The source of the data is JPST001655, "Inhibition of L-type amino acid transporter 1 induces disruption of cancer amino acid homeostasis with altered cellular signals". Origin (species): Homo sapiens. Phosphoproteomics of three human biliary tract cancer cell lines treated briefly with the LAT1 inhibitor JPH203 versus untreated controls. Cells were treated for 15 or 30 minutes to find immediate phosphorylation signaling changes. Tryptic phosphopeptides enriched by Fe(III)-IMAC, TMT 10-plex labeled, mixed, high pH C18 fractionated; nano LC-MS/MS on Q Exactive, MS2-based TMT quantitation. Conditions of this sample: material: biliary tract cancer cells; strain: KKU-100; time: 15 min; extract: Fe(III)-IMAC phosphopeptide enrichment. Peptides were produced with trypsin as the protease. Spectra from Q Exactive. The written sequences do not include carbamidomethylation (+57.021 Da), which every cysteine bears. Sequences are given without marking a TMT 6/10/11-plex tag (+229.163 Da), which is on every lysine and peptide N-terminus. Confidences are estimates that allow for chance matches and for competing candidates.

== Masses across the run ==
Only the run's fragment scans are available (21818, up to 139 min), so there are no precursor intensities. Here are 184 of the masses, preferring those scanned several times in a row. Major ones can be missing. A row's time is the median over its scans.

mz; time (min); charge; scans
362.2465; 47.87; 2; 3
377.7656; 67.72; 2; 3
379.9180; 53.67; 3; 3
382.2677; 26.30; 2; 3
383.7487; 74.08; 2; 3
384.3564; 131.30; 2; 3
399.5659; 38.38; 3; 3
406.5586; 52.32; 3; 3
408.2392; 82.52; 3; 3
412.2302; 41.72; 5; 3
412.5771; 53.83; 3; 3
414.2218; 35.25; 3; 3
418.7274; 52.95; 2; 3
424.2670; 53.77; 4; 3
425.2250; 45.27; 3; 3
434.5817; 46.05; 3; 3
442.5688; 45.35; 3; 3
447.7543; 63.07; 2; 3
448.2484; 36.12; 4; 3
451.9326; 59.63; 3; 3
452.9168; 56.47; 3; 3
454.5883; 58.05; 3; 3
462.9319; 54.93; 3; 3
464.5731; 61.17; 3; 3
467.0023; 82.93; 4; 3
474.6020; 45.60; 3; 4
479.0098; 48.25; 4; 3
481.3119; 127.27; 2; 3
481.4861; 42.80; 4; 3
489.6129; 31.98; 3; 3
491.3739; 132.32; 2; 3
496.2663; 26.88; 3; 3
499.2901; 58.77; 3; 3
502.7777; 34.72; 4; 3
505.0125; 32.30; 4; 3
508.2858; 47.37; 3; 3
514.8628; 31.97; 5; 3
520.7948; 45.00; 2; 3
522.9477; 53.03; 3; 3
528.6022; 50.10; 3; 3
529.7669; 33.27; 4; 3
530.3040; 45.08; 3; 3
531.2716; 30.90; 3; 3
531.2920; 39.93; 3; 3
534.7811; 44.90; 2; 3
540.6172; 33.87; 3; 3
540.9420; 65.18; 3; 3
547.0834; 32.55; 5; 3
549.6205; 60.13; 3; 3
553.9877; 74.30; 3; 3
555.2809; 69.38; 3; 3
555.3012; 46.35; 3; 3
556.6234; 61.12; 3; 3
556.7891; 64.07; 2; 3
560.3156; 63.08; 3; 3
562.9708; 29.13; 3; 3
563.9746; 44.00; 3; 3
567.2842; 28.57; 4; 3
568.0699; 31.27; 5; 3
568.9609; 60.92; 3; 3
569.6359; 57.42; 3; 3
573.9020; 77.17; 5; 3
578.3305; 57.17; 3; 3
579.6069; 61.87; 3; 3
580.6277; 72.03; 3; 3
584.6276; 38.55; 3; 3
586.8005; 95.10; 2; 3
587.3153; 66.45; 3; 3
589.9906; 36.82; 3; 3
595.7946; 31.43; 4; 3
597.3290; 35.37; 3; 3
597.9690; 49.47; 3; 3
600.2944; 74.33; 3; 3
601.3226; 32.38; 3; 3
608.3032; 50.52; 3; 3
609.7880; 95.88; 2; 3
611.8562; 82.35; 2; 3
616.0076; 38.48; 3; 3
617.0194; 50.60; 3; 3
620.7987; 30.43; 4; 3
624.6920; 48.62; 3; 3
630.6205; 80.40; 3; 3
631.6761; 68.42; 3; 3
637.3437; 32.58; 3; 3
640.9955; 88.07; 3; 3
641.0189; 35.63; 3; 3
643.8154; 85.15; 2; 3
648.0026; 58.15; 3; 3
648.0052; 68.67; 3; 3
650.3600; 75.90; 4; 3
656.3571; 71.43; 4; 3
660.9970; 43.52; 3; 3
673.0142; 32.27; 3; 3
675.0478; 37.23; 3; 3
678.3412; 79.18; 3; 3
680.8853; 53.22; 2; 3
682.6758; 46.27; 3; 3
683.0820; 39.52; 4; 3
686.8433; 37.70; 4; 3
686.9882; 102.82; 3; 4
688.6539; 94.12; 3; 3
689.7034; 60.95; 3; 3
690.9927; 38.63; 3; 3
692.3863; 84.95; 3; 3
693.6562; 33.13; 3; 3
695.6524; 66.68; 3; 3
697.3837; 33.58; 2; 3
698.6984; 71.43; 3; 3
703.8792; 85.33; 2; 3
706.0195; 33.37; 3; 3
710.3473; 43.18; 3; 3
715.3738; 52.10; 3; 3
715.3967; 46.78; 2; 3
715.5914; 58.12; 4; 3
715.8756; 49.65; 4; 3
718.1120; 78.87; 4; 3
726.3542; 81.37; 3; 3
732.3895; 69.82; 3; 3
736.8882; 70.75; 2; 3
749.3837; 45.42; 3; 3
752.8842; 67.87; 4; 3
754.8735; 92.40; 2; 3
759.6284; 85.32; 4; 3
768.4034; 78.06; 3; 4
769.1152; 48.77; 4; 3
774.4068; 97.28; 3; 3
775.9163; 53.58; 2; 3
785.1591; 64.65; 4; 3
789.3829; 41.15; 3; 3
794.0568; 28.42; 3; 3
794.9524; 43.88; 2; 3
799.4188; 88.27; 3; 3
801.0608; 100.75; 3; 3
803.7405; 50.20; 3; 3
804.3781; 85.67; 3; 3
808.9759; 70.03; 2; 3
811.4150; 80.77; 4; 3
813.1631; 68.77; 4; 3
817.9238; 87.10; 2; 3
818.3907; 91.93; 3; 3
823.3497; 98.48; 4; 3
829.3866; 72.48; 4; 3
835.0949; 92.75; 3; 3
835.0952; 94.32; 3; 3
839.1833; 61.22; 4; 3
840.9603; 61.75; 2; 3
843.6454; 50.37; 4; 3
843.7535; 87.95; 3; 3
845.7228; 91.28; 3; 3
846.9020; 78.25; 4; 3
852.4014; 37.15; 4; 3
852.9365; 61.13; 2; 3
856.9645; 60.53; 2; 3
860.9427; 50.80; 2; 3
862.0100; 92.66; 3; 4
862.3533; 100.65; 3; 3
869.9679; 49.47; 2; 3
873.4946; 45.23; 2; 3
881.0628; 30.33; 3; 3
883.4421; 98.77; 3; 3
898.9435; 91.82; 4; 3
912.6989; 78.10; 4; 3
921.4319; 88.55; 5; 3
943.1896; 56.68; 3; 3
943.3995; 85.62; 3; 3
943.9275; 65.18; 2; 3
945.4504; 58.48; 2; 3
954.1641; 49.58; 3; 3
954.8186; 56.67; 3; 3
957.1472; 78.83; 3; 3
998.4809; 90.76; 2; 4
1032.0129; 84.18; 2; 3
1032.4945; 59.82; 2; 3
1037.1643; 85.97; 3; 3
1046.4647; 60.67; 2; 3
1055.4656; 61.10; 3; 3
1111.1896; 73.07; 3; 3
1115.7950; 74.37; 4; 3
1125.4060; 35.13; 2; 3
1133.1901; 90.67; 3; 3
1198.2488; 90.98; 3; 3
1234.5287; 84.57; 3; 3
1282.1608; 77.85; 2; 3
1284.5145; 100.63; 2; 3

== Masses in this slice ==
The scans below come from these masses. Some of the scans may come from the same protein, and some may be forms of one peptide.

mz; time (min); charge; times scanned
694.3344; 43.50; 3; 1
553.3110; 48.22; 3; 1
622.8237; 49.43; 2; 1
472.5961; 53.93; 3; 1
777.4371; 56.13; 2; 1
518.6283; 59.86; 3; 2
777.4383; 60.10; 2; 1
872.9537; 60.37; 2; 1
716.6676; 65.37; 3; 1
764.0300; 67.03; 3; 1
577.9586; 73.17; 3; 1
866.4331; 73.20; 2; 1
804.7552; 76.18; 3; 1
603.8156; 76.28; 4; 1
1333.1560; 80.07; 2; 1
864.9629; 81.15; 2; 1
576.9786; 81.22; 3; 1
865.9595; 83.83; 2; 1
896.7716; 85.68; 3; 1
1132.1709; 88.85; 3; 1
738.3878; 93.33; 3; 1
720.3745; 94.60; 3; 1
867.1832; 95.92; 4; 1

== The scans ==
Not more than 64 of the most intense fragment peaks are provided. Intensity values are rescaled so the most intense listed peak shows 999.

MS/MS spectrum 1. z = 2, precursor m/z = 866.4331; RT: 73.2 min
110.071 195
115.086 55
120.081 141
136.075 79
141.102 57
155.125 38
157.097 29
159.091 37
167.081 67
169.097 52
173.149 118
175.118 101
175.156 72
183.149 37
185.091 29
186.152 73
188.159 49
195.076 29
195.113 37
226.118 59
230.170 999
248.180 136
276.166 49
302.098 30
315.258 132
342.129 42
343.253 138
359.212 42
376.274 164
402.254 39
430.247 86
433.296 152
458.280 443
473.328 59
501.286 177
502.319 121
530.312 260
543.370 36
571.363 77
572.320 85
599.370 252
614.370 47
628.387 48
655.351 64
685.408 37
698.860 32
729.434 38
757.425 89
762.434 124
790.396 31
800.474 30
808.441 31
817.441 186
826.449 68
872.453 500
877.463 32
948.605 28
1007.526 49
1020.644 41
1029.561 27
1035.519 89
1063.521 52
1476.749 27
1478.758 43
Peptide: LDLGEDYPS[+79.9663]GK (confidence 99%)
Protein: ATP-dependent RNA helicase DHX15 (DHX15, O43143)
Annotation: immonium Y at 136.08 | intact tag at 230.17 | GED internal at 302.10 | a1 at 315.26 | b1 at 343.25 | y1 at 376.27 | y2 at 433.30 | b2 at 458.28 | y3-H3PO4 at 502.32 | a3 at 543.37 | b3 at 571.36 | y4-H3PO4 at 599.37 | b4 at 628.39 | a5 at 729.43 | b5 at 757.43 | y5-H3PO4 at 762.43 | prec-H3PO4^2+ at 817.44 | b6 at 872.45 | y6-H3PO4 at 877.46 | a7 at 1007.53 | b7 at 1035.52 | y8-H3PO4 at 1063.52

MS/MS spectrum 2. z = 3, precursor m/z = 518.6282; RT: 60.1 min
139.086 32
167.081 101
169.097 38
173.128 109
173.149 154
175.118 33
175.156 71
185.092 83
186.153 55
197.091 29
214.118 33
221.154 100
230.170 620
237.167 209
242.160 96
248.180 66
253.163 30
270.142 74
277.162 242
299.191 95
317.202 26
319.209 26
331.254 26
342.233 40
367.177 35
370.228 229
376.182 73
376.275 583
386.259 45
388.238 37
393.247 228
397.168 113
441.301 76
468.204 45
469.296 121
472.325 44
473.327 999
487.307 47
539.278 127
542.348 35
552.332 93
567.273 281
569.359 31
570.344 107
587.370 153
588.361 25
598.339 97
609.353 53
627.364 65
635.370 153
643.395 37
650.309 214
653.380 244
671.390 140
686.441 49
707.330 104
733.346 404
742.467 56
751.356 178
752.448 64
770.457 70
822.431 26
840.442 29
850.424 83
Peptide: S[+79.9663]AVTTVVNPK (confidence 99%)
Protein: Integrin beta-1 (ITGB1, P05556)
Annotation: VN internal at 214.12 | intact tag at 230.17 | y2^2+ at 237.17 | b2-H3PO4 at 370.23 | y1 at 376.28 | b1 at 397.17 | b2 at 468.20 | b3-H3PO4 at 469.30 | y2 at 473.33 | a3 at 539.28 | b3 at 567.27 | y3-H2O at 569.36 | b4-H3PO4 at 570.34 | y3 at 587.37 | b4-H2O at 650.31 | b5-H3PO4 at 671.39 | y4 at 686.44 | b5-H2O at 751.36 | b6-H3PO4 at 770.46 | b6-H2O at 850.42

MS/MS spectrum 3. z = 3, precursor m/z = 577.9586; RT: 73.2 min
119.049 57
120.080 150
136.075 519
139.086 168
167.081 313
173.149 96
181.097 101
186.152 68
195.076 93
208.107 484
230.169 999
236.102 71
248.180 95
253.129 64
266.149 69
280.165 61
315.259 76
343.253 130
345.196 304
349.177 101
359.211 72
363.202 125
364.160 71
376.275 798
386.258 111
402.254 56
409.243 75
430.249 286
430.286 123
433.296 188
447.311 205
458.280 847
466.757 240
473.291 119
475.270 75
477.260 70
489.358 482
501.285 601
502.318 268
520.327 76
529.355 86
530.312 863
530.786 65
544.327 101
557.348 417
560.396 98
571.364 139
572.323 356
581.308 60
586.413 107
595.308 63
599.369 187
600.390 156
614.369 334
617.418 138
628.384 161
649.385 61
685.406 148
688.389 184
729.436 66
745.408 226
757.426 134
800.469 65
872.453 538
Same neutral mass as scan 1, at another charge and at about the same time. Shared peaks include scan 1's b1, b2, b3, b4, b5, b6, y1 and y2.
Peptide: LDLGEDYPS[+79.9663]GK (confidence 90%); LDLGEDY[+79.9663]PSGK (confidence 5%)
The doubt is over which residue is modified.
Protein: ATP-dependent RNA helicase DHX15 (DHX15, O43143)
Annotation, taking the likeliest candidate: immonium Y at 136.08 | intact tag at 230.17 | a1 at 315.26 | b1 at 343.25 | y4^2+ at 349.18 | y1 at 376.28 | a2 at 430.29 | y2 at 433.30 | b2 at 458.28 | y3-H3PO4 at 502.32 | b3 at 571.36 | y4-H3PO4 at 599.37 | a4 at 600.39 | b4 at 628.38 | a5 at 729.44 | b5 at 757.43 | b6 at 872.45

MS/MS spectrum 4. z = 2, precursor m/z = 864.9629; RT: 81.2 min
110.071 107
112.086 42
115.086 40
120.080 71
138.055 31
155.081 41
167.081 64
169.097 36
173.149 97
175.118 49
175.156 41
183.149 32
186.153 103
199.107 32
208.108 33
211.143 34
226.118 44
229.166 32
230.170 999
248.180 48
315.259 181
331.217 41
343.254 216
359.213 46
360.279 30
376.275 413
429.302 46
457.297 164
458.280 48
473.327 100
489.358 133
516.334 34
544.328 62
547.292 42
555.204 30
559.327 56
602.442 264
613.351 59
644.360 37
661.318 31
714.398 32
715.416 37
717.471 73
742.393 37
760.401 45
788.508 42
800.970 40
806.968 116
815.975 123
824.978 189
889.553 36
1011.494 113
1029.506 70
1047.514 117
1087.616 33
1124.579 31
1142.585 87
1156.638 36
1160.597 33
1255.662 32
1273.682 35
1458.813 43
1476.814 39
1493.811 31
Peptide: LNSS[+79.9663]ETADLLK (confidence 75%); LNSSET[+79.9663]ADLLK (confidence 20%)
The doubt is over which residue is modified.
Protein: TATA element modulatory factor (TMF1, P82094)
Annotation, taking the likeliest candidate: intact tag at 230.17 | a1 at 315.26 | b1 at 343.25 | y1 at 376.28 | a2 at 429.30 | b2 at 457.30 | y2 at 489.36 | a3 at 516.33 | b3 at 544.33 | y3 at 602.44 | b4-H3PO4 at 613.35 | y4 at 717.47 | b5-H3PO4 at 742.39 | y5 at 788.51 | prec-H3PO4^2+ at 815.98 | y6 at 889.55 | b8-H3PO4 at 1029.51 | y8-H3PO4 at 1087.62 | b9-H3PO4 at 1142.59 | b10-H3PO4 at 1255.66

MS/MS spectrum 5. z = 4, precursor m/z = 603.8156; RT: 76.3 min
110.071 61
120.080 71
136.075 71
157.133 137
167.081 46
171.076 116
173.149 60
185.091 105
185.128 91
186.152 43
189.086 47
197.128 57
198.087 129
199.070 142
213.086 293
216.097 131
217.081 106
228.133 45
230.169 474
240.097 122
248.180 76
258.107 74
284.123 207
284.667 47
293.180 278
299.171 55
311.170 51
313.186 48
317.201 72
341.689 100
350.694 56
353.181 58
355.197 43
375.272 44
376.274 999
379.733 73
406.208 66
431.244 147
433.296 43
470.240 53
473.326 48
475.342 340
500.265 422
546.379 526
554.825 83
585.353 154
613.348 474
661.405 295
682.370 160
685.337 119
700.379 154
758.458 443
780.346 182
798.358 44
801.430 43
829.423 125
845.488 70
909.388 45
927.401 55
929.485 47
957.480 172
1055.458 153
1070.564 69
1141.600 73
Peptide: SNS[+79.9663]LSEQLAINTSPDAVK (confidence 99%)
Protein: FK506-binding protein 15 (FKBP15, Q5T1M5)
Annotation: LA-CO internal at 157.13 | SP-H2O internal at 167.08 | TS-H2O internal at 171.08 | SP internal at 185.09 | LA internal at 185.13 | TS internal at 189.09 | NT-H2O internal at 198.09 | SE-H2O internal at 199.07 | PD internal at 213.09 | NT internal at 216.10 | SE internal at 217.08 | IN internal at 228.13 | intact tag at 230.17 | EQ-H2O internal at 240.10 | EQ internal at 258.11 | PDA internal at 284.12 | AIN internal at 299.17 | QLA internal at 313.19 | b1 at 317.20 | y1 at 376.27 | y5^2+ at 379.73 | b2 at 431.24 | y2 at 475.34 | b3-H3PO4 at 500.27 | y3 at 546.38 | b4-H3PO4 at 613.35 | y4 at 661.41 | b5-H3PO4 at 700.38 | y5 at 758.46 | b5-H2O at 780.35 | b5 at 798.36 | b6-H3PO4 at 829.42 | y6 at 845.49 | b6-H2O at 909.39 | b6 at 927.40 | b7-H3PO4 at 957.48 | b7 at 1055.46 | b8-H3PO4 at 1070.56 | b9-H3PO4 at 1141.60

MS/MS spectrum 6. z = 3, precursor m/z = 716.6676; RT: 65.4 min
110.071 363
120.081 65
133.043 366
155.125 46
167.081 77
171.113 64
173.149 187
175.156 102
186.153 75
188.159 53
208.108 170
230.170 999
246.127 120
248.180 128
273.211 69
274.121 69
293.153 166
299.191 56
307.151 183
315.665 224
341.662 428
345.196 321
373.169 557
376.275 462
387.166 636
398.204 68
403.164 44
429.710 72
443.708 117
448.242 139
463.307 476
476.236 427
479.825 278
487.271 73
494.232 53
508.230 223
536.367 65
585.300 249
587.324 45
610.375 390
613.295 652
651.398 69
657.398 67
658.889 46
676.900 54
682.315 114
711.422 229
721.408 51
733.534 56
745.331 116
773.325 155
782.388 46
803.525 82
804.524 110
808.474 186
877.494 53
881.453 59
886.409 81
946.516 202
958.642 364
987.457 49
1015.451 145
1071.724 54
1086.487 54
Peptide: DMHCLEASS[+79.9663]PTFSK (confidence 85%); DMHCLEAS[+79.9663]SPTFSK (confidence 15%)
The doubt is over which residue is modified.
Protein: Probable helicase senataxin (SETX, Q7Z333)
Annotation, taking the likeliest candidate: immonium H at 110.07 | immonium F at 120.08 | immonium C(cam) at 133.04 | intact tag at 230.17 | CL-CO internal at 246.13 | CL internal at 274.12 | b3^2+ at 307.15 | b1 at 345.20 | y1 at 376.28 | b4^2+ at 387.17 | CLE internal at 403.16 | b5^2+ at 443.71 | a2 at 448.24 | y2 at 463.31 | b2 at 476.24 | b6^2+ at 508.23 | a3 at 585.30 | y3 at 610.38 | b3 at 613.30 | y4 at 711.42 | a4 at 745.33 | b4 at 773.33 | y5 at 808.47 | y6-H3PO4 at 877.49 | b5 at 886.41 | a6 at 987.46 | b6 at 1015.45 | b7 at 1086.49

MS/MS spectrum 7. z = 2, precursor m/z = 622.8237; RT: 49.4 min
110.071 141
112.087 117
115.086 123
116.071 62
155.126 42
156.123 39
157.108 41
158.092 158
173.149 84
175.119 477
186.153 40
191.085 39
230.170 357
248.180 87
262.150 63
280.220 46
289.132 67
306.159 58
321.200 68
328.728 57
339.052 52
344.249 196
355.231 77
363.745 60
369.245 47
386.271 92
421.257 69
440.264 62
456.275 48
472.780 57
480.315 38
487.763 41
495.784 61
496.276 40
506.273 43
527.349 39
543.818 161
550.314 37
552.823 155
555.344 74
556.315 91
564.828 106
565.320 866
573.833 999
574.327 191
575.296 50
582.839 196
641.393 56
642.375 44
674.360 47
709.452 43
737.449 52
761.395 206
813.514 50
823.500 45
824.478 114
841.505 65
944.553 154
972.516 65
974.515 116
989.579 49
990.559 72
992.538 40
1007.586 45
Peptide: RSVS[+79.9663]LSMR (confidence 95%)
Protein: BCL2/adenovirus E1B 19 kDa protein-interacting protein 3-like (BNIP3L, O60238)
Annotation: immonium R-NH3 at 112.09 | y1-H2O at 157.11 | y1-NH3 at 158.09 | y1 at 175.12 | intact tag at 230.17 | y2-NH3 at 289.13 | y2 at 306.16 | b4-H3PO4^2+ at 321.20 | b1 at 386.27 | b6-H3PO4^2+ at 421.26 | b2-NH3 at 456.28 | y4 at 506.27 | b3-NH3 at 555.34 | prec-H3PO4^2+ at 573.83 | y5-H3PO4 at 575.30 | b4-H3PO4 at 641.39 | y6-H3PO4 at 674.36 | y7-H3PO4 at 761.40 | b6-H3PO4 at 841.51

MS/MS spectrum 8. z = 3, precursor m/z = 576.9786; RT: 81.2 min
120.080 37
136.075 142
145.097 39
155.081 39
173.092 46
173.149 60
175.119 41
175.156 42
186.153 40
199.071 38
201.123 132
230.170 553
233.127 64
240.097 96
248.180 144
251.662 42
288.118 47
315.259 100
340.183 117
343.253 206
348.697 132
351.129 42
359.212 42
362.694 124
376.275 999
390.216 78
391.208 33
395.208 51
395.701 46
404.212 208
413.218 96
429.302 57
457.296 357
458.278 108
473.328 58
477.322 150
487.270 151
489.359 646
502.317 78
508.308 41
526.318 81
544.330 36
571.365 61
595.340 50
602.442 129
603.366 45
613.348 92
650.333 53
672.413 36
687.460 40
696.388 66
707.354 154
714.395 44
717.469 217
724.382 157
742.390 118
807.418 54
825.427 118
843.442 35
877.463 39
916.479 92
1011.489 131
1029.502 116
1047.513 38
Peptide: LNSS[+79.9663]ETADLLK (confidence 80%); LNSSET[+79.9663]ADLLK (confidence 15%); LNS[+79.9663]SETADLLK (confidence 5%)
The doubt is over which residue is modified.
Protein: TATA element modulatory factor (TMF1, P82094)
Annotation, taking the likeliest candidate: TA-CO internal at 145.10 | TA-H2O internal at 155.08 | TA internal at 173.09 | intact tag at 230.17 | TAD internal at 288.12 | a1 at 315.26 | b1 at 343.25 | y1 at 376.28 | a2 at 429.30 | b2 at 457.30 | y2 at 489.36 | b3-H2O at 526.32 | b3 at 544.33 | y3 at 602.44 | b4-H3PO4 at 613.35 | y4 at 717.47 | b5-H3PO4 at 742.39 | b6-H3PO4 at 843.44 | b8-H3PO4 at 1029.50

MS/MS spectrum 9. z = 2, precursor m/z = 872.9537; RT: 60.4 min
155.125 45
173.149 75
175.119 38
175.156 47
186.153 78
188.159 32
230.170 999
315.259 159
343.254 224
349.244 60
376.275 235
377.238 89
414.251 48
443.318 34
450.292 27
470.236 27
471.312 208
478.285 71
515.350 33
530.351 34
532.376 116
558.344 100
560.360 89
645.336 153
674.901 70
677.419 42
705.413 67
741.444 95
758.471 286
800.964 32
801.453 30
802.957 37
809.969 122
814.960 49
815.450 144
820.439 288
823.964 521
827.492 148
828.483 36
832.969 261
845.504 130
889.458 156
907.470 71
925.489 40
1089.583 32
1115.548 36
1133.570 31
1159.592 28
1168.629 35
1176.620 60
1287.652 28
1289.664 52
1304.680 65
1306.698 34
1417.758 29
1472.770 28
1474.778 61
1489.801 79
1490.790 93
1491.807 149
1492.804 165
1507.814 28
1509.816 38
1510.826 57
Peptide: LQSFDS[+79.9663]PERK (confidence 99%)
Protein: RNA-binding protein 6 (RBM6, P78332)
Annotation: intact tag at 230.17 | a1 at 315.26 | b1 at 343.25 | y1 at 376.28 | y5-H3PO4^2+ at 414.25 | a2 at 443.32 | b2 at 471.31 | y2-NH3 at 515.35 | a3 at 530.35 | y2 at 532.38 | b3 at 558.34 | a4 at 677.42 | b4 at 705.41 | y4-NH3 at 741.44 | y4 at 758.47 | b5 at 820.44 | prec-H3PO4^2+ at 823.96 | y5-H3PO4 at 827.49 | b6-H3PO4 at 889.46 | y7-H3PO4 at 1089.58 | b8-H3PO4 at 1115.55 | y8-H3PO4 at 1176.62 | y9-H3PO4 at 1304.68

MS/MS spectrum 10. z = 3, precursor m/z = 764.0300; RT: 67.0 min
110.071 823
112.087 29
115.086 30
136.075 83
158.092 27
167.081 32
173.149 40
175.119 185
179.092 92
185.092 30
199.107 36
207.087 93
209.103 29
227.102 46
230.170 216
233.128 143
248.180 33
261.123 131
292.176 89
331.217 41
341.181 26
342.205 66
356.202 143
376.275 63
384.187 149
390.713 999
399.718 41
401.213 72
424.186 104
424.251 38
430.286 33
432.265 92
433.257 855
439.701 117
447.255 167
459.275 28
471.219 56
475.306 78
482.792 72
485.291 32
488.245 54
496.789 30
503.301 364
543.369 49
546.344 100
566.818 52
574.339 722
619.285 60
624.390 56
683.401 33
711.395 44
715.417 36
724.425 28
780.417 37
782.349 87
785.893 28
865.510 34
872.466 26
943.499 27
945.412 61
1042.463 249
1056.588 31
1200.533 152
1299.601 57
Peptide: TTAAHS[+79.9663]LVGTPYYMSPER (confidence 99%)
Protein: Serine/threonine-protein kinase Nek6 (NEK6, Q9HC98) (or a close relative)
Annotation: immonium H at 110.07 | immonium R-NH3 at 112.09 | immonium Y at 136.08 | y1-NH3 at 158.09 | SP-H2O internal at 167.08 | y1 at 175.12 | SP internal at 185.09 | TP internal at 199.11 | AH internal at 209.10 | PE internal at 227.10 | intact tag at 230.17 | PY-CO internal at 233.13 | PY internal at 261.12 | b1 at 331.22 | b5^2+ at 356.20 | y3-NH3 at 384.19 | b6-H3PO4^2+ at 390.71 | y3 at 401.21 | PYY internal at 424.19 | b2 at 432.27 | b6^2+ at 439.70 | b7-H3PO4^2+ at 447.26 | y4-NH3 at 471.22 | a3 at 475.31 | b3-H2O at 485.29 | y4 at 488.25 | b8-H3PO4^2+ at 496.79 | b3 at 503.30 | a4 at 546.34 | b4 at 574.34 | y5 at 619.29 | a5 at 683.40 | b5 at 711.40 | b6-H3PO4 at 780.42 | y6 at 782.35 | y7 at 945.41 | y8 at 1042.46 | y10 at 1200.53 | y11 at 1299.60

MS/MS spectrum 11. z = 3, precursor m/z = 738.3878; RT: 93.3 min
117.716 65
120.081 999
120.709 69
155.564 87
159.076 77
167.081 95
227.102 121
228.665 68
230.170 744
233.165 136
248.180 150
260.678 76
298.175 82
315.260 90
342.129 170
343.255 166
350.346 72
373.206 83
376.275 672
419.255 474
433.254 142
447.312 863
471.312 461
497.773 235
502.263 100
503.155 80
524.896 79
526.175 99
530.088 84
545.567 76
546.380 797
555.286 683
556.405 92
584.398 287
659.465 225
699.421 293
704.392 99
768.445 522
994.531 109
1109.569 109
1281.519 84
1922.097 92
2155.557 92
Peptide: LQLDS[+79.9663]PEDAEFIVAK (confidence 99%)
Protein: 26S proteasome non-ATPase regulatory subunit 3 (PSMD3, O43242)
Annotation: immonium F at 120.08 | PE internal at 227.10 | intact tag at 230.17 | a1 at 315.26 | PED internal at 342.13 | b1 at 343.26 | y1 at 376.28 | y2 at 447.31 | b2 at 471.31 | y3 at 546.38 | a3 at 556.41 | b3 at 584.40 | y4 at 659.47 | b4 at 699.42 | b5-H3PO4 at 768.45 | b7-H3PO4 at 994.53 | b8-H3PO4 at 1109.57

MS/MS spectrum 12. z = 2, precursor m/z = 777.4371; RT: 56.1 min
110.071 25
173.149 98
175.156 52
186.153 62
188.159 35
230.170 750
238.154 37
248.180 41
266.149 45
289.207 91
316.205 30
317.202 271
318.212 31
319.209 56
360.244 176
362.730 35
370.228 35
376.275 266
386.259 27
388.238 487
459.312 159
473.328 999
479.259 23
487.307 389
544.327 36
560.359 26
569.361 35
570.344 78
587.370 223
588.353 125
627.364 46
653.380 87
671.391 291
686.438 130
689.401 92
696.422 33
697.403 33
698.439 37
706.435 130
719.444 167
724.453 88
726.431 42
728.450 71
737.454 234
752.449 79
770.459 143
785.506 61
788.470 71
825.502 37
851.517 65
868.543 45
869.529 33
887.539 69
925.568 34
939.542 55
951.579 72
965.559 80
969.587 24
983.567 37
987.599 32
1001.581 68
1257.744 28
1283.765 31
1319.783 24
The same neutral mass as scan 2, at another charge, but 4 min earlier. A modification may sit on another residue here, which would move the fragments between the two sites. Shared peaks include that scan's y1, y2, y3 and y4.
Peptide: SAVTT[+79.9663]VVNPK (confidence 95%)
Protein: Integrin beta-1 (ITGB1, P05556)
Annotation: intact tag at 230.17 | a1 at 289.21 | b1 at 317.20 | a2 at 360.24 | b2-H2O at 370.23 | y1 at 376.28 | b2 at 388.24 | a3 at 459.31 | y2 at 473.33 | b3 at 487.31 | a4 at 560.36 | y3-H2O at 569.36 | b4-H2O at 570.34 | y3 at 587.37 | b4 at 588.35 | b5-H3PO4 at 671.39 | y4 at 686.44 | prec-H3PO4^2+ at 728.45 | b6-H3PO4 at 770.46 | y5 at 785.51 | y6-H3PO4 at 868.54 | b7-H3PO4 at 869.53 | y7-H3PO4 at 969.59 | b8-H3PO4 at 983.57

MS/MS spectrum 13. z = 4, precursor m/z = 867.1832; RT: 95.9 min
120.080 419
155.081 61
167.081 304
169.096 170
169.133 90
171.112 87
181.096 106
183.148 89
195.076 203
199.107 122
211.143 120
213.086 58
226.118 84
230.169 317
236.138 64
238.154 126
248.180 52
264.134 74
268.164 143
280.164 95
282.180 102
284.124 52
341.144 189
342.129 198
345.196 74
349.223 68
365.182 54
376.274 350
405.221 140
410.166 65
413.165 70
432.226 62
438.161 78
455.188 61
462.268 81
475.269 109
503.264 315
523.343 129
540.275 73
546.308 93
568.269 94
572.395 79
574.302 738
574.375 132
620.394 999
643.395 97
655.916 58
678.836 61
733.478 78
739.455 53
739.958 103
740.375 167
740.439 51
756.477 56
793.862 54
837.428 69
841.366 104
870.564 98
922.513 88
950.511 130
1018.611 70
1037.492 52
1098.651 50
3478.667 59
Peptide: DSAAPS[+79.9663]PIPGADNLSADPVVS[+79.9663]PPTSIPFK (confidence 85%); DSAAPS[+79.9663]PIPGADNLS[+79.9663]ADPVVSPPTSIPFK (confidence 5%)
The doubt is over which residue is modified.
Protein: FK506-binding protein 15 (FKBP15, Q5T1M5)
Annotation, taking the likeliest candidate: immonium F at 120.08 | PG internal at 155.08 | AP internal at 169.10 | PT-CO internal at 171.11 | PT-H2O internal at 181.10 | PI-CO internal at 183.15 | PT internal at 199.11 | PI internal at 211.14 | DP internal at 213.09 | PGA internal at 226.12 | intact tag at 230.17 | IPG internal at 268.16 | ADP internal at 284.12 | PGAD internal at 341.14 | b1 at 345.20 | y1 at 376.27 | b2 at 432.23 | PGADN internal at 455.19 | a3 at 475.27 | b3 at 503.26 | y2 at 523.34 | a4 at 546.31 | PGADNL internal at 568.27 | b4 at 574.30 | y3 at 620.39 | y4 at 733.48 | b6-H3PO4 at 740.38 | y12-H3PO4^2+ at 740.44 | b7-H3PO4 at 837.43 | b8-H3PO4 at 950.51 | y7 at 1018.61

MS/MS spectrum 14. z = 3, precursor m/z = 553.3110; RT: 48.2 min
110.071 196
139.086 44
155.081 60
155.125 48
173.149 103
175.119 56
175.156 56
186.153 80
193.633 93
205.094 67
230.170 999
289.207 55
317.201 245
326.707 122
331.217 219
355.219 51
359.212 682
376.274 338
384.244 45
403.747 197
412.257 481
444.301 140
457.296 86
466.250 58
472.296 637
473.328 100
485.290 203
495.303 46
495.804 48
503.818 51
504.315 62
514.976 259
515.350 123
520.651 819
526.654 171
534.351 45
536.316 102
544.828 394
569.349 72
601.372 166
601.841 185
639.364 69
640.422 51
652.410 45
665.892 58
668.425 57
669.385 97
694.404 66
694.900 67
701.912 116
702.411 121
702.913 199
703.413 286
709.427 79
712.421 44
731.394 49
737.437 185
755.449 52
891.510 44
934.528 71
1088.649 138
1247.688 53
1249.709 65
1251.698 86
Peptide: ELPVS[+79.9663]PGHRK (confidence 99%)
Protein: Nuclear factor erythroid 2-related factor 2 (NFE2L2, Q16236)
Annotation: immonium H at 110.07 | PG internal at 155.08 | intact tag at 230.17 | y3-NH3^2+ at 326.71 | a1 at 331.22 | y4-NH3^2+ at 355.22 | b1 at 359.21 | y1 at 376.27 | y5-NH3^2+ at 403.75 | y5^2+ at 412.26 | a2 at 444.30 | b2 at 472.30 | y2-NH3 at 515.35 | prec-H3PO4^3+ at 520.65 | y8-H3PO4^2+ at 544.83 | b3 at 569.35 | y9-H3PO4^2+ at 601.37 | y3-NH3 at 652.41 | y4-NH3 at 709.43 | b5-H3PO4 at 737.44 | b7-H3PO4 at 891.51 | y8-H3PO4 at 1088.65

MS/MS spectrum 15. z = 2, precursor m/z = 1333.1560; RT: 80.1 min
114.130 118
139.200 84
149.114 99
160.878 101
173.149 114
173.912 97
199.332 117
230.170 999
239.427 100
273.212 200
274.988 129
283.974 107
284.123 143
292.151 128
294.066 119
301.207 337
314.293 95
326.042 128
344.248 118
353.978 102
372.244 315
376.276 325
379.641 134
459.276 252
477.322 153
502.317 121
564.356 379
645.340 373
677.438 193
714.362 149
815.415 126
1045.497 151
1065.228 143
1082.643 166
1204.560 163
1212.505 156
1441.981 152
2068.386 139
Peptide: AASADS[+79.9663]TTEGTPADGFTVLSTK (confidence 30%); AASADST[+79.9663]TEGTPADGFTVLSTK (confidence 20%); AASADSTTEGT[+79.9663]PADGFTVLSTK (confidence 20%); AASADSTT[+79.9663]EGTPADGFTVLSTK (confidence 15%)
The doubt is over which residue is modified.
Protein: Core histone macro-H2A.1 (MACROH2A1, O75367)
Annotation, taking the likeliest candidate: intact tag at 230.17 | a1 at 273.21 | PAD internal at 284.12 | b1 at 301.21 | a2 at 344.25 | b2 at 372.24 | y1 at 376.28 | b3 at 459.28 | y2 at 477.32 | y3 at 564.36 | b5 at 645.34 | y4 at 677.44 | b6-H3PO4 at 714.36 | b7-H3PO4 at 815.42 | b9-H3PO4 at 1045.50

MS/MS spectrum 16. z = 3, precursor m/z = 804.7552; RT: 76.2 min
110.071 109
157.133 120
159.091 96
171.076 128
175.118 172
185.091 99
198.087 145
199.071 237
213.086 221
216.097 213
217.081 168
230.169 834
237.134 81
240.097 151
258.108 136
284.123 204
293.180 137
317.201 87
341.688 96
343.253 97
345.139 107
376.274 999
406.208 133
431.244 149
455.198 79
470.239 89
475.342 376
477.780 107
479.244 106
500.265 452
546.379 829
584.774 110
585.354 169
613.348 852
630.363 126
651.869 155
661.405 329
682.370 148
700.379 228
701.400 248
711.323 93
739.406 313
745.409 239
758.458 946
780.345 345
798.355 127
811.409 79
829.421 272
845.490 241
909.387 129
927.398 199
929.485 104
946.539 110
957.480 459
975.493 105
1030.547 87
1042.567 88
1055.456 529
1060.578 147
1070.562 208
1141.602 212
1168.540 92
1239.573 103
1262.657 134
Same neutral mass as scan 5, at another charge and at about the same time. Shared peaks include scan 5's b6, b7, y1, y2, y3, y4, y5 and y6.
Peptide: SNS[+79.9663]LSEQLAINTSPDAVK (confidence 99%)
Protein: FK506-binding protein 15 (FKBP15, Q5T1M5)
Annotation: SP internal at 185.09 | NT-H2O internal at 198.09 | SE-H2O internal at 199.07 | PD internal at 213.09 | NT internal at 216.10 | SE internal at 217.08 | intact tag at 230.17 | EQ-H2O internal at 240.10 | EQ internal at 258.11 | PDA internal at 284.12 | b1 at 317.20 | SEQ internal at 345.14 | y1 at 376.27 | b2 at 431.24 | y2 at 475.34 | b3-H3PO4 at 500.27 | y3 at 546.38 | b4-H3PO4 at 613.35 | y4 at 661.41 | b5-H3PO4 at 700.38 | b4 at 711.32 | y5 at 758.46 | b5-H2O at 780.35 | b5 at 798.36 | b6-H3PO4 at 829.42 | y6 at 845.49 | b6-H2O at 909.39 | b6 at 927.40 | y7 at 946.54 | b7-H3PO4 at 957.48 | y8-H2O at 1042.57 | b7 at 1055.46 | y8 at 1060.58 | b8-H3PO4 at 1070.56 | b9-H3PO4 at 1141.60 | b8 at 1168.54 | b9 at 1239.57

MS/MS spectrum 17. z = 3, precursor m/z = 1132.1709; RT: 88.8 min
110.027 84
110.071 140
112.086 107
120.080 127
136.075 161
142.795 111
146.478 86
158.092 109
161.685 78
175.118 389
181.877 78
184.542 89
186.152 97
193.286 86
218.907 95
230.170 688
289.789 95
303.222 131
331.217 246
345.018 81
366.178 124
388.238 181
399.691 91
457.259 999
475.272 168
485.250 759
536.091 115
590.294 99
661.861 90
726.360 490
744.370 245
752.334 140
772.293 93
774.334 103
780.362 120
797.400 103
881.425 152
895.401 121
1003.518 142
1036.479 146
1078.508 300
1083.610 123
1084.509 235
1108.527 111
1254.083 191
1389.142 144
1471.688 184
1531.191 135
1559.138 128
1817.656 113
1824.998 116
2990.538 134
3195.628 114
Peptide: TGS[+79.9663]PGDAPERPPLCDFSEGLSAPM[+15.9949]DFYR (confidence 90%)
Protein: Pleckstrin homology domain-containing family M member 2 (PLEKHM2, Q8IWE5)
Annotation: immonium R-NH3 at 112.09 | immonium F at 120.08 | immonium Y at 136.08 | y1-NH3 at 158.09 | y1 at 175.12 | intact tag at 230.17 | a1 at 303.22 | b1 at 331.22 | b2 at 388.24 | b3-H3PO4 at 457.26 | y3 at 485.25 | b6-H3PO4 at 726.36 | y6-CH4SO at 780.36 | b7-H3PO4 at 797.40 | b15-H3PO4^2+ at 881.43 | b12 at 1471.69

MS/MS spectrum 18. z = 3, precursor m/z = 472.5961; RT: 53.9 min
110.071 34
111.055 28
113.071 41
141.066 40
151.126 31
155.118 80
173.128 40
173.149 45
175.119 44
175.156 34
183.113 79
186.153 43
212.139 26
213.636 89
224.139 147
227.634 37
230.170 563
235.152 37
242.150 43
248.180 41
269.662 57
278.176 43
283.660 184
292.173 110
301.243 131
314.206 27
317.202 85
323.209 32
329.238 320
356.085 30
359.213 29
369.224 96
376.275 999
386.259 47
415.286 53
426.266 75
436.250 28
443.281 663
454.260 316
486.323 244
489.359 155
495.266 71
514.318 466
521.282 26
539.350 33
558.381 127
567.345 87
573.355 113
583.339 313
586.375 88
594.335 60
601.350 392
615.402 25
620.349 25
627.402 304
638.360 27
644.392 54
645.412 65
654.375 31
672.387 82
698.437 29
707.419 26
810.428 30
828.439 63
Peptide: GVGAIGGQWWR (confidence 40%); other (confidence 60%)
Protein: Alpha-2B adrenergic receptor (ADRA2B, P18089), if the peptide is right
Annotation: y1 at 175.12 | intact tag at 230.17 | GAI internal at 242.15 | b2 at 386.26 | a3 at 415.29 | b3 at 443.28 | a4 at 486.32 | b4 at 514.32 | b5 at 627.40

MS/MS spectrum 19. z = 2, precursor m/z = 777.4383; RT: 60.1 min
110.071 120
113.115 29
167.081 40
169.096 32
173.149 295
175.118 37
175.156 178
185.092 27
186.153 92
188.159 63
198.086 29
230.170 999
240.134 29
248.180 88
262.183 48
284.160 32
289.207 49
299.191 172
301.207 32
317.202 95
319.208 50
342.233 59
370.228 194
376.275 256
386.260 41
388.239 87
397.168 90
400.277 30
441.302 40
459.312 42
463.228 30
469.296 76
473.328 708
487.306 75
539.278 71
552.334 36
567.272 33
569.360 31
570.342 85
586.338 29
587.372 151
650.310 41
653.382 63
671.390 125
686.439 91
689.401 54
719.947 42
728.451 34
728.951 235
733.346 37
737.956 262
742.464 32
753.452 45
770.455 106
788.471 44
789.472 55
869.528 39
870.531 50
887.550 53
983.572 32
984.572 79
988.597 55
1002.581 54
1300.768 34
Same neutral mass as scan 2, in a different charge state and at about the same time. The peaks in common include scan 2's b1, b3, y1, y2, y3 and y4.
Peptide: S[+79.9663]AVTTVVNPK (confidence 90%); SAVT[+79.9663]TVVNPK (confidence 5%)
The doubt is over which residue is modified.
Protein: Integrin beta-1 (ITGB1, P05556)
Annotation, taking the likeliest candidate: intact tag at 230.17 | b2-H3PO4 at 370.23 | y1 at 376.28 | b1 at 397.17 | b3-H3PO4 at 469.30 | y2 at 473.33 | a3 at 539.28 | b3 at 567.27 | y3-H2O at 569.36 | b4-H3PO4 at 570.34 | y3 at 587.37 | b4-H2O at 650.31 | b5-H3PO4 at 671.39 | y4 at 686.44 | prec-H3PO4^2+ at 728.45 | b6-H3PO4 at 770.46 | b7-H3PO4 at 869.53 | b8-H3PO4 at 983.57

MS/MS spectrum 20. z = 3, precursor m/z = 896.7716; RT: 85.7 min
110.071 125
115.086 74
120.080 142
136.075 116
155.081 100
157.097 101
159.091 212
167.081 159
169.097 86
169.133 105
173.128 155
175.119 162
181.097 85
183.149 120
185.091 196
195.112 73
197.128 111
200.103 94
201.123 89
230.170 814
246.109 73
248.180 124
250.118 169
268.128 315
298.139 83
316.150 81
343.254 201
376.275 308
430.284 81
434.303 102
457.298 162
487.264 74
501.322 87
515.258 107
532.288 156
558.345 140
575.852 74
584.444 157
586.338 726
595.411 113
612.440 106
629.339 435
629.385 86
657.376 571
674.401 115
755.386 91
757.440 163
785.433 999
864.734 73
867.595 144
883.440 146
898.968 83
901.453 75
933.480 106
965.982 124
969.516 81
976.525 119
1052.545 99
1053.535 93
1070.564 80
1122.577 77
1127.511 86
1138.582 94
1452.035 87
Peptide: LNEAQPSTIATSM[+15.9949]RDSLIDS[+79.9663]LT (confidence 30%); LNEAQPSTIATSM[+15.9949]RDS[+79.9663]LIDSLT (confidence 25%); LNEAQPSTIATS[+79.9663]M[+15.9949]RDSLIDSLT (confidence 15%); LNEAQPSTIAT[+79.9663]SM[+15.9949]RDSLIDSLT (confidence 15%)
The doubt is over which residue is modified.
Protein: Eukaryotic translation initiation factor 6 (EIF6, P56537)
Annotation, taking the likeliest candidate: intact tag at 230.17 | DSL-H2O internal at 298.14 | DSL internal at 316.15 | b1 at 343.25 | b2 at 457.30 | a3 at 558.35 | b3 at 586.34 | b4 at 657.38 | a5 at 757.44 | b5 at 785.43 | b7 at 969.52 | b8-H2O at 1052.55 | b8-NH3 at 1053.54 | b8 at 1070.56

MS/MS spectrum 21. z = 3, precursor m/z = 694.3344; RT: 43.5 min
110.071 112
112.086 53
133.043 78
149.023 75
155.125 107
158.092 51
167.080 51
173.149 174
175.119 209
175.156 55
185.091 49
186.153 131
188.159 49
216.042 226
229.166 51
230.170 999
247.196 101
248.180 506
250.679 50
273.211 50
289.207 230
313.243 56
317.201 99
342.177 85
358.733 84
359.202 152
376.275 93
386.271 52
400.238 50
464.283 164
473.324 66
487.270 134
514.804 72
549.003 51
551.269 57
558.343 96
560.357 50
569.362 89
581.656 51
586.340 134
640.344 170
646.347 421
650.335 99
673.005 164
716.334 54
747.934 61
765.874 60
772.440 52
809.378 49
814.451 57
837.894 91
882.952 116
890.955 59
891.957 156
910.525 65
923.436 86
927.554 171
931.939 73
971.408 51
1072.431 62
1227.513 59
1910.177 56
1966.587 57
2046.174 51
Peptide: SM[+15.9949]SVY[+79.9663]CTPNKPSR (confidence 95%); SM[+15.9949]SVYCT[+79.9663]PNKPSR (confidence 5%)
The doubt is over which residue is modified.
Protein: Sarcoplasmic/endoplasmic reticulum calcium ATPase 2 (ATP2A2, P16615)
Annotation, taking the likeliest candidate: immonium R-NH3 at 112.09 | immonium C(cam) at 133.04 | y1-NH3 at 158.09 | y1 at 175.12 | immonium Y(ph) at 216.04 | intact tag at 230.17 | a1 at 289.21 | b1 at 317.20 | y3-NH3 at 342.18 | y4^2+ at 358.73 | y3 at 359.20 | b2-CH4SO at 400.24 | y6^2+ at 464.28 | b3-CH4SO at 487.27 | y7^2+ at 514.80 | b3 at 551.27 | PNK internal at 569.36 | b4-CH4SO at 586.34 | b4 at 650.34 | prec-CH4SO^3+ at 673.01 | y9^2+ at 716.33 | y10^2+ at 765.87 | y11^2+ at 809.38 | y6-NH3 at 910.53 | y6 at 927.55

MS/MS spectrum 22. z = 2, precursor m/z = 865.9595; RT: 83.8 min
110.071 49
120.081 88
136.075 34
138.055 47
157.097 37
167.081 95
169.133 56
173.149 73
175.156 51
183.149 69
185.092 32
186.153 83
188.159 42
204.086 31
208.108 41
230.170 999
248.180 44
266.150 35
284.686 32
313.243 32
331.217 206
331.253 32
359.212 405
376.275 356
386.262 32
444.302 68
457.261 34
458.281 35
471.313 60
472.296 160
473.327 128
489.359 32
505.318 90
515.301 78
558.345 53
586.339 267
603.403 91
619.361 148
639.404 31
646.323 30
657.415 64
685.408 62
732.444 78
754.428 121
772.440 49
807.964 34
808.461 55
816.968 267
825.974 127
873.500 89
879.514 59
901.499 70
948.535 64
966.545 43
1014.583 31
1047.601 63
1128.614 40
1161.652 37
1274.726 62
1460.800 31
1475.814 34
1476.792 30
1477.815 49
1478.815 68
Peptide: ELNVS[+79.9663]FINEK (confidence 99%)
Protein: Choline-phosphate cytidylyltransferase A (PCYT1A, P49585) (or a close relative)
Annotation: immonium F at 120.08 | intact tag at 230.17 | a1 at 331.22 | b1 at 359.21 | y1 at 376.28 | a2 at 444.30 | b2 at 472.30 | y2 at 505.32 | a3 at 558.35 | b3 at 586.34 | y3 at 619.36 | a4 at 657.42 | b4 at 685.41 | y4 at 732.44 | b5-H3PO4 at 754.43 | prec-H3PO4^2+ at 816.97 | y5 at 879.51 | b6-H3PO4 at 901.50 | y6-H3PO4 at 948.54 | b7-H3PO4 at 1014.58 | y7-H3PO4 at 1047.60 | b8-H3PO4 at 1128.61 | y8-H3PO4 at 1161.65 | y9-H3PO4 at 1274.73

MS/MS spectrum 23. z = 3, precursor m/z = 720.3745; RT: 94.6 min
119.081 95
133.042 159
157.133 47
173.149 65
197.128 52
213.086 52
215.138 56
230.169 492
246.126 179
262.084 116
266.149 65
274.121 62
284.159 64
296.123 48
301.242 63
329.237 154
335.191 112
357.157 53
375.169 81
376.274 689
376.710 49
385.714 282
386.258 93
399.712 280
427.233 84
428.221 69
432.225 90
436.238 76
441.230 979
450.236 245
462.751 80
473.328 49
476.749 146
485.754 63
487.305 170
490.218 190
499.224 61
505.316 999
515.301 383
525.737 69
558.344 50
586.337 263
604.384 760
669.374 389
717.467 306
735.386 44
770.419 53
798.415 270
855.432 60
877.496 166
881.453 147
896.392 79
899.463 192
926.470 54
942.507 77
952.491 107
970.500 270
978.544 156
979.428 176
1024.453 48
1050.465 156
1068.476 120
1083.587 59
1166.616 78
Peptide: VGEAT[+79.9663]ETALTCLVEK (confidence 99%)
Protein: Sarcoplasmic/endoplasmic reticulum calcium ATPase 2 (ATP2A2, P16615) (or a close relative)
Annotation: immonium C(cam) at 133.04 | LT-H2O internal at 197.13 | LT internal at 215.14 | intact tag at 230.17 | CL-CO internal at 246.13 | TC internal at 262.08 | CL internal at 274.12 | a1 at 301.24 | b1 at 329.24 | LTC-H2O internal at 357.16 | LTC internal at 375.17 | y1 at 376.27 | b2 at 386.26 | a3 at 487.31 | y2 at 505.32 | b3 at 515.30 | a4 at 558.34 | b4 at 586.34 | y3 at 604.38 | b5-H3PO4 at 669.37 | y4 at 717.47 | b6-H3PO4 at 798.42 | y5 at 877.50 | b6 at 896.39 | b7-H3PO4 at 899.46 | b8-H3PO4 at 970.50 | y6 at 978.54 | b7-H2O at 979.43 | b8-H2O at 1050.47 | b8 at 1068.48 | b9-H3PO4 at 1083.59

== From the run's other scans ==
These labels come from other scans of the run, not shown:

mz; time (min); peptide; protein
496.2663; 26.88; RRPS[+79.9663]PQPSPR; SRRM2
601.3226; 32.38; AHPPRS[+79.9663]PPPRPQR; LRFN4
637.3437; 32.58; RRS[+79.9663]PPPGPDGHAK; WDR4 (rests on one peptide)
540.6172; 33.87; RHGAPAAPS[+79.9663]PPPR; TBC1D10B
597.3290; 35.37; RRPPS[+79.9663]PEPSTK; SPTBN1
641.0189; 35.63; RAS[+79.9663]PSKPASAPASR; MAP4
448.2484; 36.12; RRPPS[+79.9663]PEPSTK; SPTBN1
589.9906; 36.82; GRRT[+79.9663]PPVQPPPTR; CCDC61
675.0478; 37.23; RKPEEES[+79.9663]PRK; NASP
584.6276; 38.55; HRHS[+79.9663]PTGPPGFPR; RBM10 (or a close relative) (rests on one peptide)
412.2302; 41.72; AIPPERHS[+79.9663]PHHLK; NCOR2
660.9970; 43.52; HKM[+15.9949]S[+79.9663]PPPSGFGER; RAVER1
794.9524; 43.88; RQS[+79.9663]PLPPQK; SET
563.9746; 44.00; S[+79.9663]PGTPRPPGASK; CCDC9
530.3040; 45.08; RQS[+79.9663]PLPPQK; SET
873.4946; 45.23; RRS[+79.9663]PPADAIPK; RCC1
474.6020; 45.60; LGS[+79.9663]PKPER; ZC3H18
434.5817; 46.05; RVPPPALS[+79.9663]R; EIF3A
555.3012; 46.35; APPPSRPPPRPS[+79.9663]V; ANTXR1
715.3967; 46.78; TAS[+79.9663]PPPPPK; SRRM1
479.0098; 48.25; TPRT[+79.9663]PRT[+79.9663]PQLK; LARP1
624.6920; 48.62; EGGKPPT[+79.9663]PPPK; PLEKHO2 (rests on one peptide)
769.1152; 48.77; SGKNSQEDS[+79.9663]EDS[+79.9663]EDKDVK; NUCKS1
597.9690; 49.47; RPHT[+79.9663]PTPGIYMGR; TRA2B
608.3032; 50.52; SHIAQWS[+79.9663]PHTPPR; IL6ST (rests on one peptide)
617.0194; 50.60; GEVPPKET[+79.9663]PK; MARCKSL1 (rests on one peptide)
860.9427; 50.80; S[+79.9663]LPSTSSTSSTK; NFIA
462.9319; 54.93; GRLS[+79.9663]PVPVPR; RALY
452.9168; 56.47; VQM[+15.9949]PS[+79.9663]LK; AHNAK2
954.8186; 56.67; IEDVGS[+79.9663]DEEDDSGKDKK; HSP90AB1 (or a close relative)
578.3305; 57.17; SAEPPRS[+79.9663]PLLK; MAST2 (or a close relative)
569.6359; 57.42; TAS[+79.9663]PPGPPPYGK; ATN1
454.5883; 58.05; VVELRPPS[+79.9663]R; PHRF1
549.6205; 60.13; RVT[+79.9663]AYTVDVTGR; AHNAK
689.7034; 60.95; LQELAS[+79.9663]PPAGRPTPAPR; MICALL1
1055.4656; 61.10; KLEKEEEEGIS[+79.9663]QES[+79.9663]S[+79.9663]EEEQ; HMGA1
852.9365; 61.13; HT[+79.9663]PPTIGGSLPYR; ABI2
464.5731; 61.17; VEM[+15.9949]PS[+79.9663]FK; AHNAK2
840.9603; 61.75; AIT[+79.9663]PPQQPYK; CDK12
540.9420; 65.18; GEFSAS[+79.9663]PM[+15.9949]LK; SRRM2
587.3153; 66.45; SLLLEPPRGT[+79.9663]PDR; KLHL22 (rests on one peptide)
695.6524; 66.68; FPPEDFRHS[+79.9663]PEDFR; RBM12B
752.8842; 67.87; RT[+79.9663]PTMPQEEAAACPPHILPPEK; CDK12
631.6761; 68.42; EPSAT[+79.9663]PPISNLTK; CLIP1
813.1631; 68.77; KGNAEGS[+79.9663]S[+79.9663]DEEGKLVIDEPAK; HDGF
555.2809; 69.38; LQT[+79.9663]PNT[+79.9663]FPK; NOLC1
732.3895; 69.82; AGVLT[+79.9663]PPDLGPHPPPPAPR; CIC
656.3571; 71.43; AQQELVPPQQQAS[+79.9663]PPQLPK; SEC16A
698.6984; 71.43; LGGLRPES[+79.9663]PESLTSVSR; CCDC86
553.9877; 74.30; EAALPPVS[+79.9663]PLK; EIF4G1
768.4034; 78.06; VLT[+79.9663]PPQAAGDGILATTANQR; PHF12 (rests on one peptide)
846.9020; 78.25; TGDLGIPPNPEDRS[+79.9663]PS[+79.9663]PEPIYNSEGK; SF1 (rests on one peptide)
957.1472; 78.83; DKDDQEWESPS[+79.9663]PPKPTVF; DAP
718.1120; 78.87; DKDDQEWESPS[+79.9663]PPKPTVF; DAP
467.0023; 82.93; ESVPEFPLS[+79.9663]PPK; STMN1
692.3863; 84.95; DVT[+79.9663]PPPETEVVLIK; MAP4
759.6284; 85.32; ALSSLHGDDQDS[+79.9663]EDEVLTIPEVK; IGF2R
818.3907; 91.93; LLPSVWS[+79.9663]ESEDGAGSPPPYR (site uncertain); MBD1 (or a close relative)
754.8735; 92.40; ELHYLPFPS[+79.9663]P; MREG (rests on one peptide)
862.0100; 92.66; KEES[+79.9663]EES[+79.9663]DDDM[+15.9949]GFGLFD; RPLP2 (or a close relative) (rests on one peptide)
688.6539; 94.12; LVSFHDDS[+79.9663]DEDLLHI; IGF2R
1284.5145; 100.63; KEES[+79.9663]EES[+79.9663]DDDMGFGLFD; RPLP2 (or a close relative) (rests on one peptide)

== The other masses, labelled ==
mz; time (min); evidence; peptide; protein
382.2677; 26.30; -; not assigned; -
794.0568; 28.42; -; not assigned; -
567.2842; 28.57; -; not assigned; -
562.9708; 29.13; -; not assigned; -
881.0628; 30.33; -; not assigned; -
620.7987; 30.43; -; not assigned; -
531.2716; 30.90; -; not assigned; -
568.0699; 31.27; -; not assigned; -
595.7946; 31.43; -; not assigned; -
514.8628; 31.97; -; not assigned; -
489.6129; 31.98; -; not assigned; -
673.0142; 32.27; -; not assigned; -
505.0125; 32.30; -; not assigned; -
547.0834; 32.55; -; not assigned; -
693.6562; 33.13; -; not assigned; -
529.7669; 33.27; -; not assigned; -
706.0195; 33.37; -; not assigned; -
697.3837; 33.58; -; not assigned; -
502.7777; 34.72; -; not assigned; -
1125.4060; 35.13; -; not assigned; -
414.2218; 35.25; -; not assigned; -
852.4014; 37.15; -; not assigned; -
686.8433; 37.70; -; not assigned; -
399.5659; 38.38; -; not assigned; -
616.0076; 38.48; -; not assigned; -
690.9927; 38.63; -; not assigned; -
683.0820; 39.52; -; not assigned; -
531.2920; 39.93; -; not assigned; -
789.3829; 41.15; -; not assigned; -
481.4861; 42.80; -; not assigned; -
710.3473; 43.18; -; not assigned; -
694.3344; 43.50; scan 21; SM[+15.9949]SVY[+79.9663]CTPNKPSR (site uncertain); ATP2A2
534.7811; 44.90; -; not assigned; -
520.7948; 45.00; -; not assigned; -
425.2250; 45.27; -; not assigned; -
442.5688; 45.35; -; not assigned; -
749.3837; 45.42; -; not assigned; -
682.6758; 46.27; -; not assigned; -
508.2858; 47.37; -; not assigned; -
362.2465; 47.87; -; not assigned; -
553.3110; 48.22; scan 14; ELPVS[+79.9663]PGHRK; NFE2L2
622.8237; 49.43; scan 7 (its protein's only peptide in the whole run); RSVS[+79.9663]LSMR; BNIP3L (rests on one peptide)
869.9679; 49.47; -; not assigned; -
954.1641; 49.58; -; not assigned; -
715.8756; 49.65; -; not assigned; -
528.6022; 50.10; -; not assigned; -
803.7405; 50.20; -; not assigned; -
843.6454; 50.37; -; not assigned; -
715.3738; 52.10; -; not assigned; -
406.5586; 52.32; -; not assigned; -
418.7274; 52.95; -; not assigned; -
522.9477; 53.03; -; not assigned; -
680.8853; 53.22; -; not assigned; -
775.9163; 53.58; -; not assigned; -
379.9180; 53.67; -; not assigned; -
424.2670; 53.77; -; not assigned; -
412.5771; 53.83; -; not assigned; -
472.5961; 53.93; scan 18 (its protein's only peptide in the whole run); GVGAIGGQWWR (only a guess); ADRA2B, if the peptide is right (rests on one peptide)
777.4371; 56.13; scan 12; SAVTT[+79.9663]VVNPK; ITGB1
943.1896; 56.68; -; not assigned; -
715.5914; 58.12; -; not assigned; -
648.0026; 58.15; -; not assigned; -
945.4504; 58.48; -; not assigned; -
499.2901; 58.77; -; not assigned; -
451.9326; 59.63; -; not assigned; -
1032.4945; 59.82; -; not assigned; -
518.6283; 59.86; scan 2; S[+79.9663]AVTTVVNPK; ITGB1
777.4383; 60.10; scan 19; S[+79.9663]AVTTVVNPK (site uncertain); ITGB1
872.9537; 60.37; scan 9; LQSFDS[+79.9663]PERK; RBM6
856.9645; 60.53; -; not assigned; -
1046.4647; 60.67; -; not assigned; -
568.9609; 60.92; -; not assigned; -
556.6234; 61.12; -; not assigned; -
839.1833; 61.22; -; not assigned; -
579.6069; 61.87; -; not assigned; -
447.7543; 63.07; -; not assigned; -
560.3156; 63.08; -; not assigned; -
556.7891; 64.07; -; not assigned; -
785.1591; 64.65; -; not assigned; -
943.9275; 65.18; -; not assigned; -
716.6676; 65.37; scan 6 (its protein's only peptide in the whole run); DMHCLEASS[+79.9663]PTFSK (site uncertain); SETX (rests on one peptide)
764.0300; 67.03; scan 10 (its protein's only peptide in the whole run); TTAAHS[+79.9663]LVGTPYYMSPER; NEK6 (or a close relative) (rests on one peptide)
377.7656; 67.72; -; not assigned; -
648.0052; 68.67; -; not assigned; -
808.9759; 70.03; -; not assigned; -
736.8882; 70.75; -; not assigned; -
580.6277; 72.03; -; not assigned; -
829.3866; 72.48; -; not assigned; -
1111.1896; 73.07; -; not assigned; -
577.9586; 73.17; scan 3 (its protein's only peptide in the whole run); LDLGEDYPS[+79.9663]GK (site uncertain); DHX15 (rests on one peptide)
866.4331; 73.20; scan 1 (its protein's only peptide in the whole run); LDLGEDYPS[+79.9663]GK; DHX15 (rests on one peptide)
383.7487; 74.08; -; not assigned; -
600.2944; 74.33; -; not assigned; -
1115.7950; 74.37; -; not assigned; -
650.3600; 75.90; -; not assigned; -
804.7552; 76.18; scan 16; SNS[+79.9663]LSEQLAINTSPDAVK; FKBP15
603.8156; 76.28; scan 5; SNS[+79.9663]LSEQLAINTSPDAVK; FKBP15
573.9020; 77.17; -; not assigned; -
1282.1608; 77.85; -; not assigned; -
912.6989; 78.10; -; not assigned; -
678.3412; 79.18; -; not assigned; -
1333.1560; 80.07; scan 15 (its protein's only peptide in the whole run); AASADS[+79.9663]TTEGTPADGFTVLSTK (site uncertain); MACROH2A1 (rests on one peptide)
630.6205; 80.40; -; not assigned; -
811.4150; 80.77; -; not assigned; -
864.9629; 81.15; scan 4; LNSS[+79.9663]ETADLLK (site uncertain); TMF1
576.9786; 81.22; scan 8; LNSS[+79.9663]ETADLLK (site uncertain); TMF1
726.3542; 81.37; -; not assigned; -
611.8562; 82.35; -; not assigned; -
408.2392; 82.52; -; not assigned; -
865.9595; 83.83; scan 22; ELNVS[+79.9663]FINEK; PCYT1A (or a close relative)
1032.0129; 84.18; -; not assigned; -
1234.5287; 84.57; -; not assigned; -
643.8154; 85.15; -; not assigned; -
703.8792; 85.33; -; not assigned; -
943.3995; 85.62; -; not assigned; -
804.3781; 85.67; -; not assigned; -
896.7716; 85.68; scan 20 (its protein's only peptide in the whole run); LNEAQPSTIATSM[+15.9949]RDSLIDS[+79.9663]LT (site uncertain); EIF6 (rests on one peptide)
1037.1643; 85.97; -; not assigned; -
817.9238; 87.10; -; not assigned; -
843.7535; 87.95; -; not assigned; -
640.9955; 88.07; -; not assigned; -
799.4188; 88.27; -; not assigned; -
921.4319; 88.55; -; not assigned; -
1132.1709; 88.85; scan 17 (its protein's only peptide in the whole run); TGS[+79.9663]PGDAPERPPLCDFSEGLSAPM[+15.9949]DFYR; PLEKHM2 (rests on one peptide)
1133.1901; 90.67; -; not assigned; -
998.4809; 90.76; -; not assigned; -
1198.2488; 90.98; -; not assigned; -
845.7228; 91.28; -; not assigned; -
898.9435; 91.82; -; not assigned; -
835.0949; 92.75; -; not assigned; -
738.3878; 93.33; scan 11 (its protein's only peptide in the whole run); LQLDS[+79.9663]PEDAEFIVAK; PSMD3 (rests on one peptide)
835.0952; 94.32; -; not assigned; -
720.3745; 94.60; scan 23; VGEAT[+79.9663]ETALTCLVEK; ATP2A2 (or a close relative)
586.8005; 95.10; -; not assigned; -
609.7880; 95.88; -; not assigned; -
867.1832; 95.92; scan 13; DSAAPS[+79.9663]PIPGADNLSADPVVS[+79.9663]PPTSIPFK (site uncertain); FKBP15
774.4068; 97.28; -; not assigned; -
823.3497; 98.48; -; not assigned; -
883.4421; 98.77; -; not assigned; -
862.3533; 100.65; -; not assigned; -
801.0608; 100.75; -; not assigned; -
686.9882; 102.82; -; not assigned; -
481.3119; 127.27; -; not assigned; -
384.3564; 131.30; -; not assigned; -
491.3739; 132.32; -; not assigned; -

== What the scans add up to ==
- Scans 5, 13 and 16: 2 peptides of FK506-binding protein 15 (FKBP15, Q5T1M5). These scans cover residues 306-334 and 344-361 of its 1219 residues.
- Scans 21 and 23: 2 peptides of Sarcoplasmic/endoplasmic reticulum calcium ATPase 2 (ATP2A2, P16615). These scans cover residues 437-451 and 493-505 of its 1042 residues. 1 of the peptides could also come from a close relative.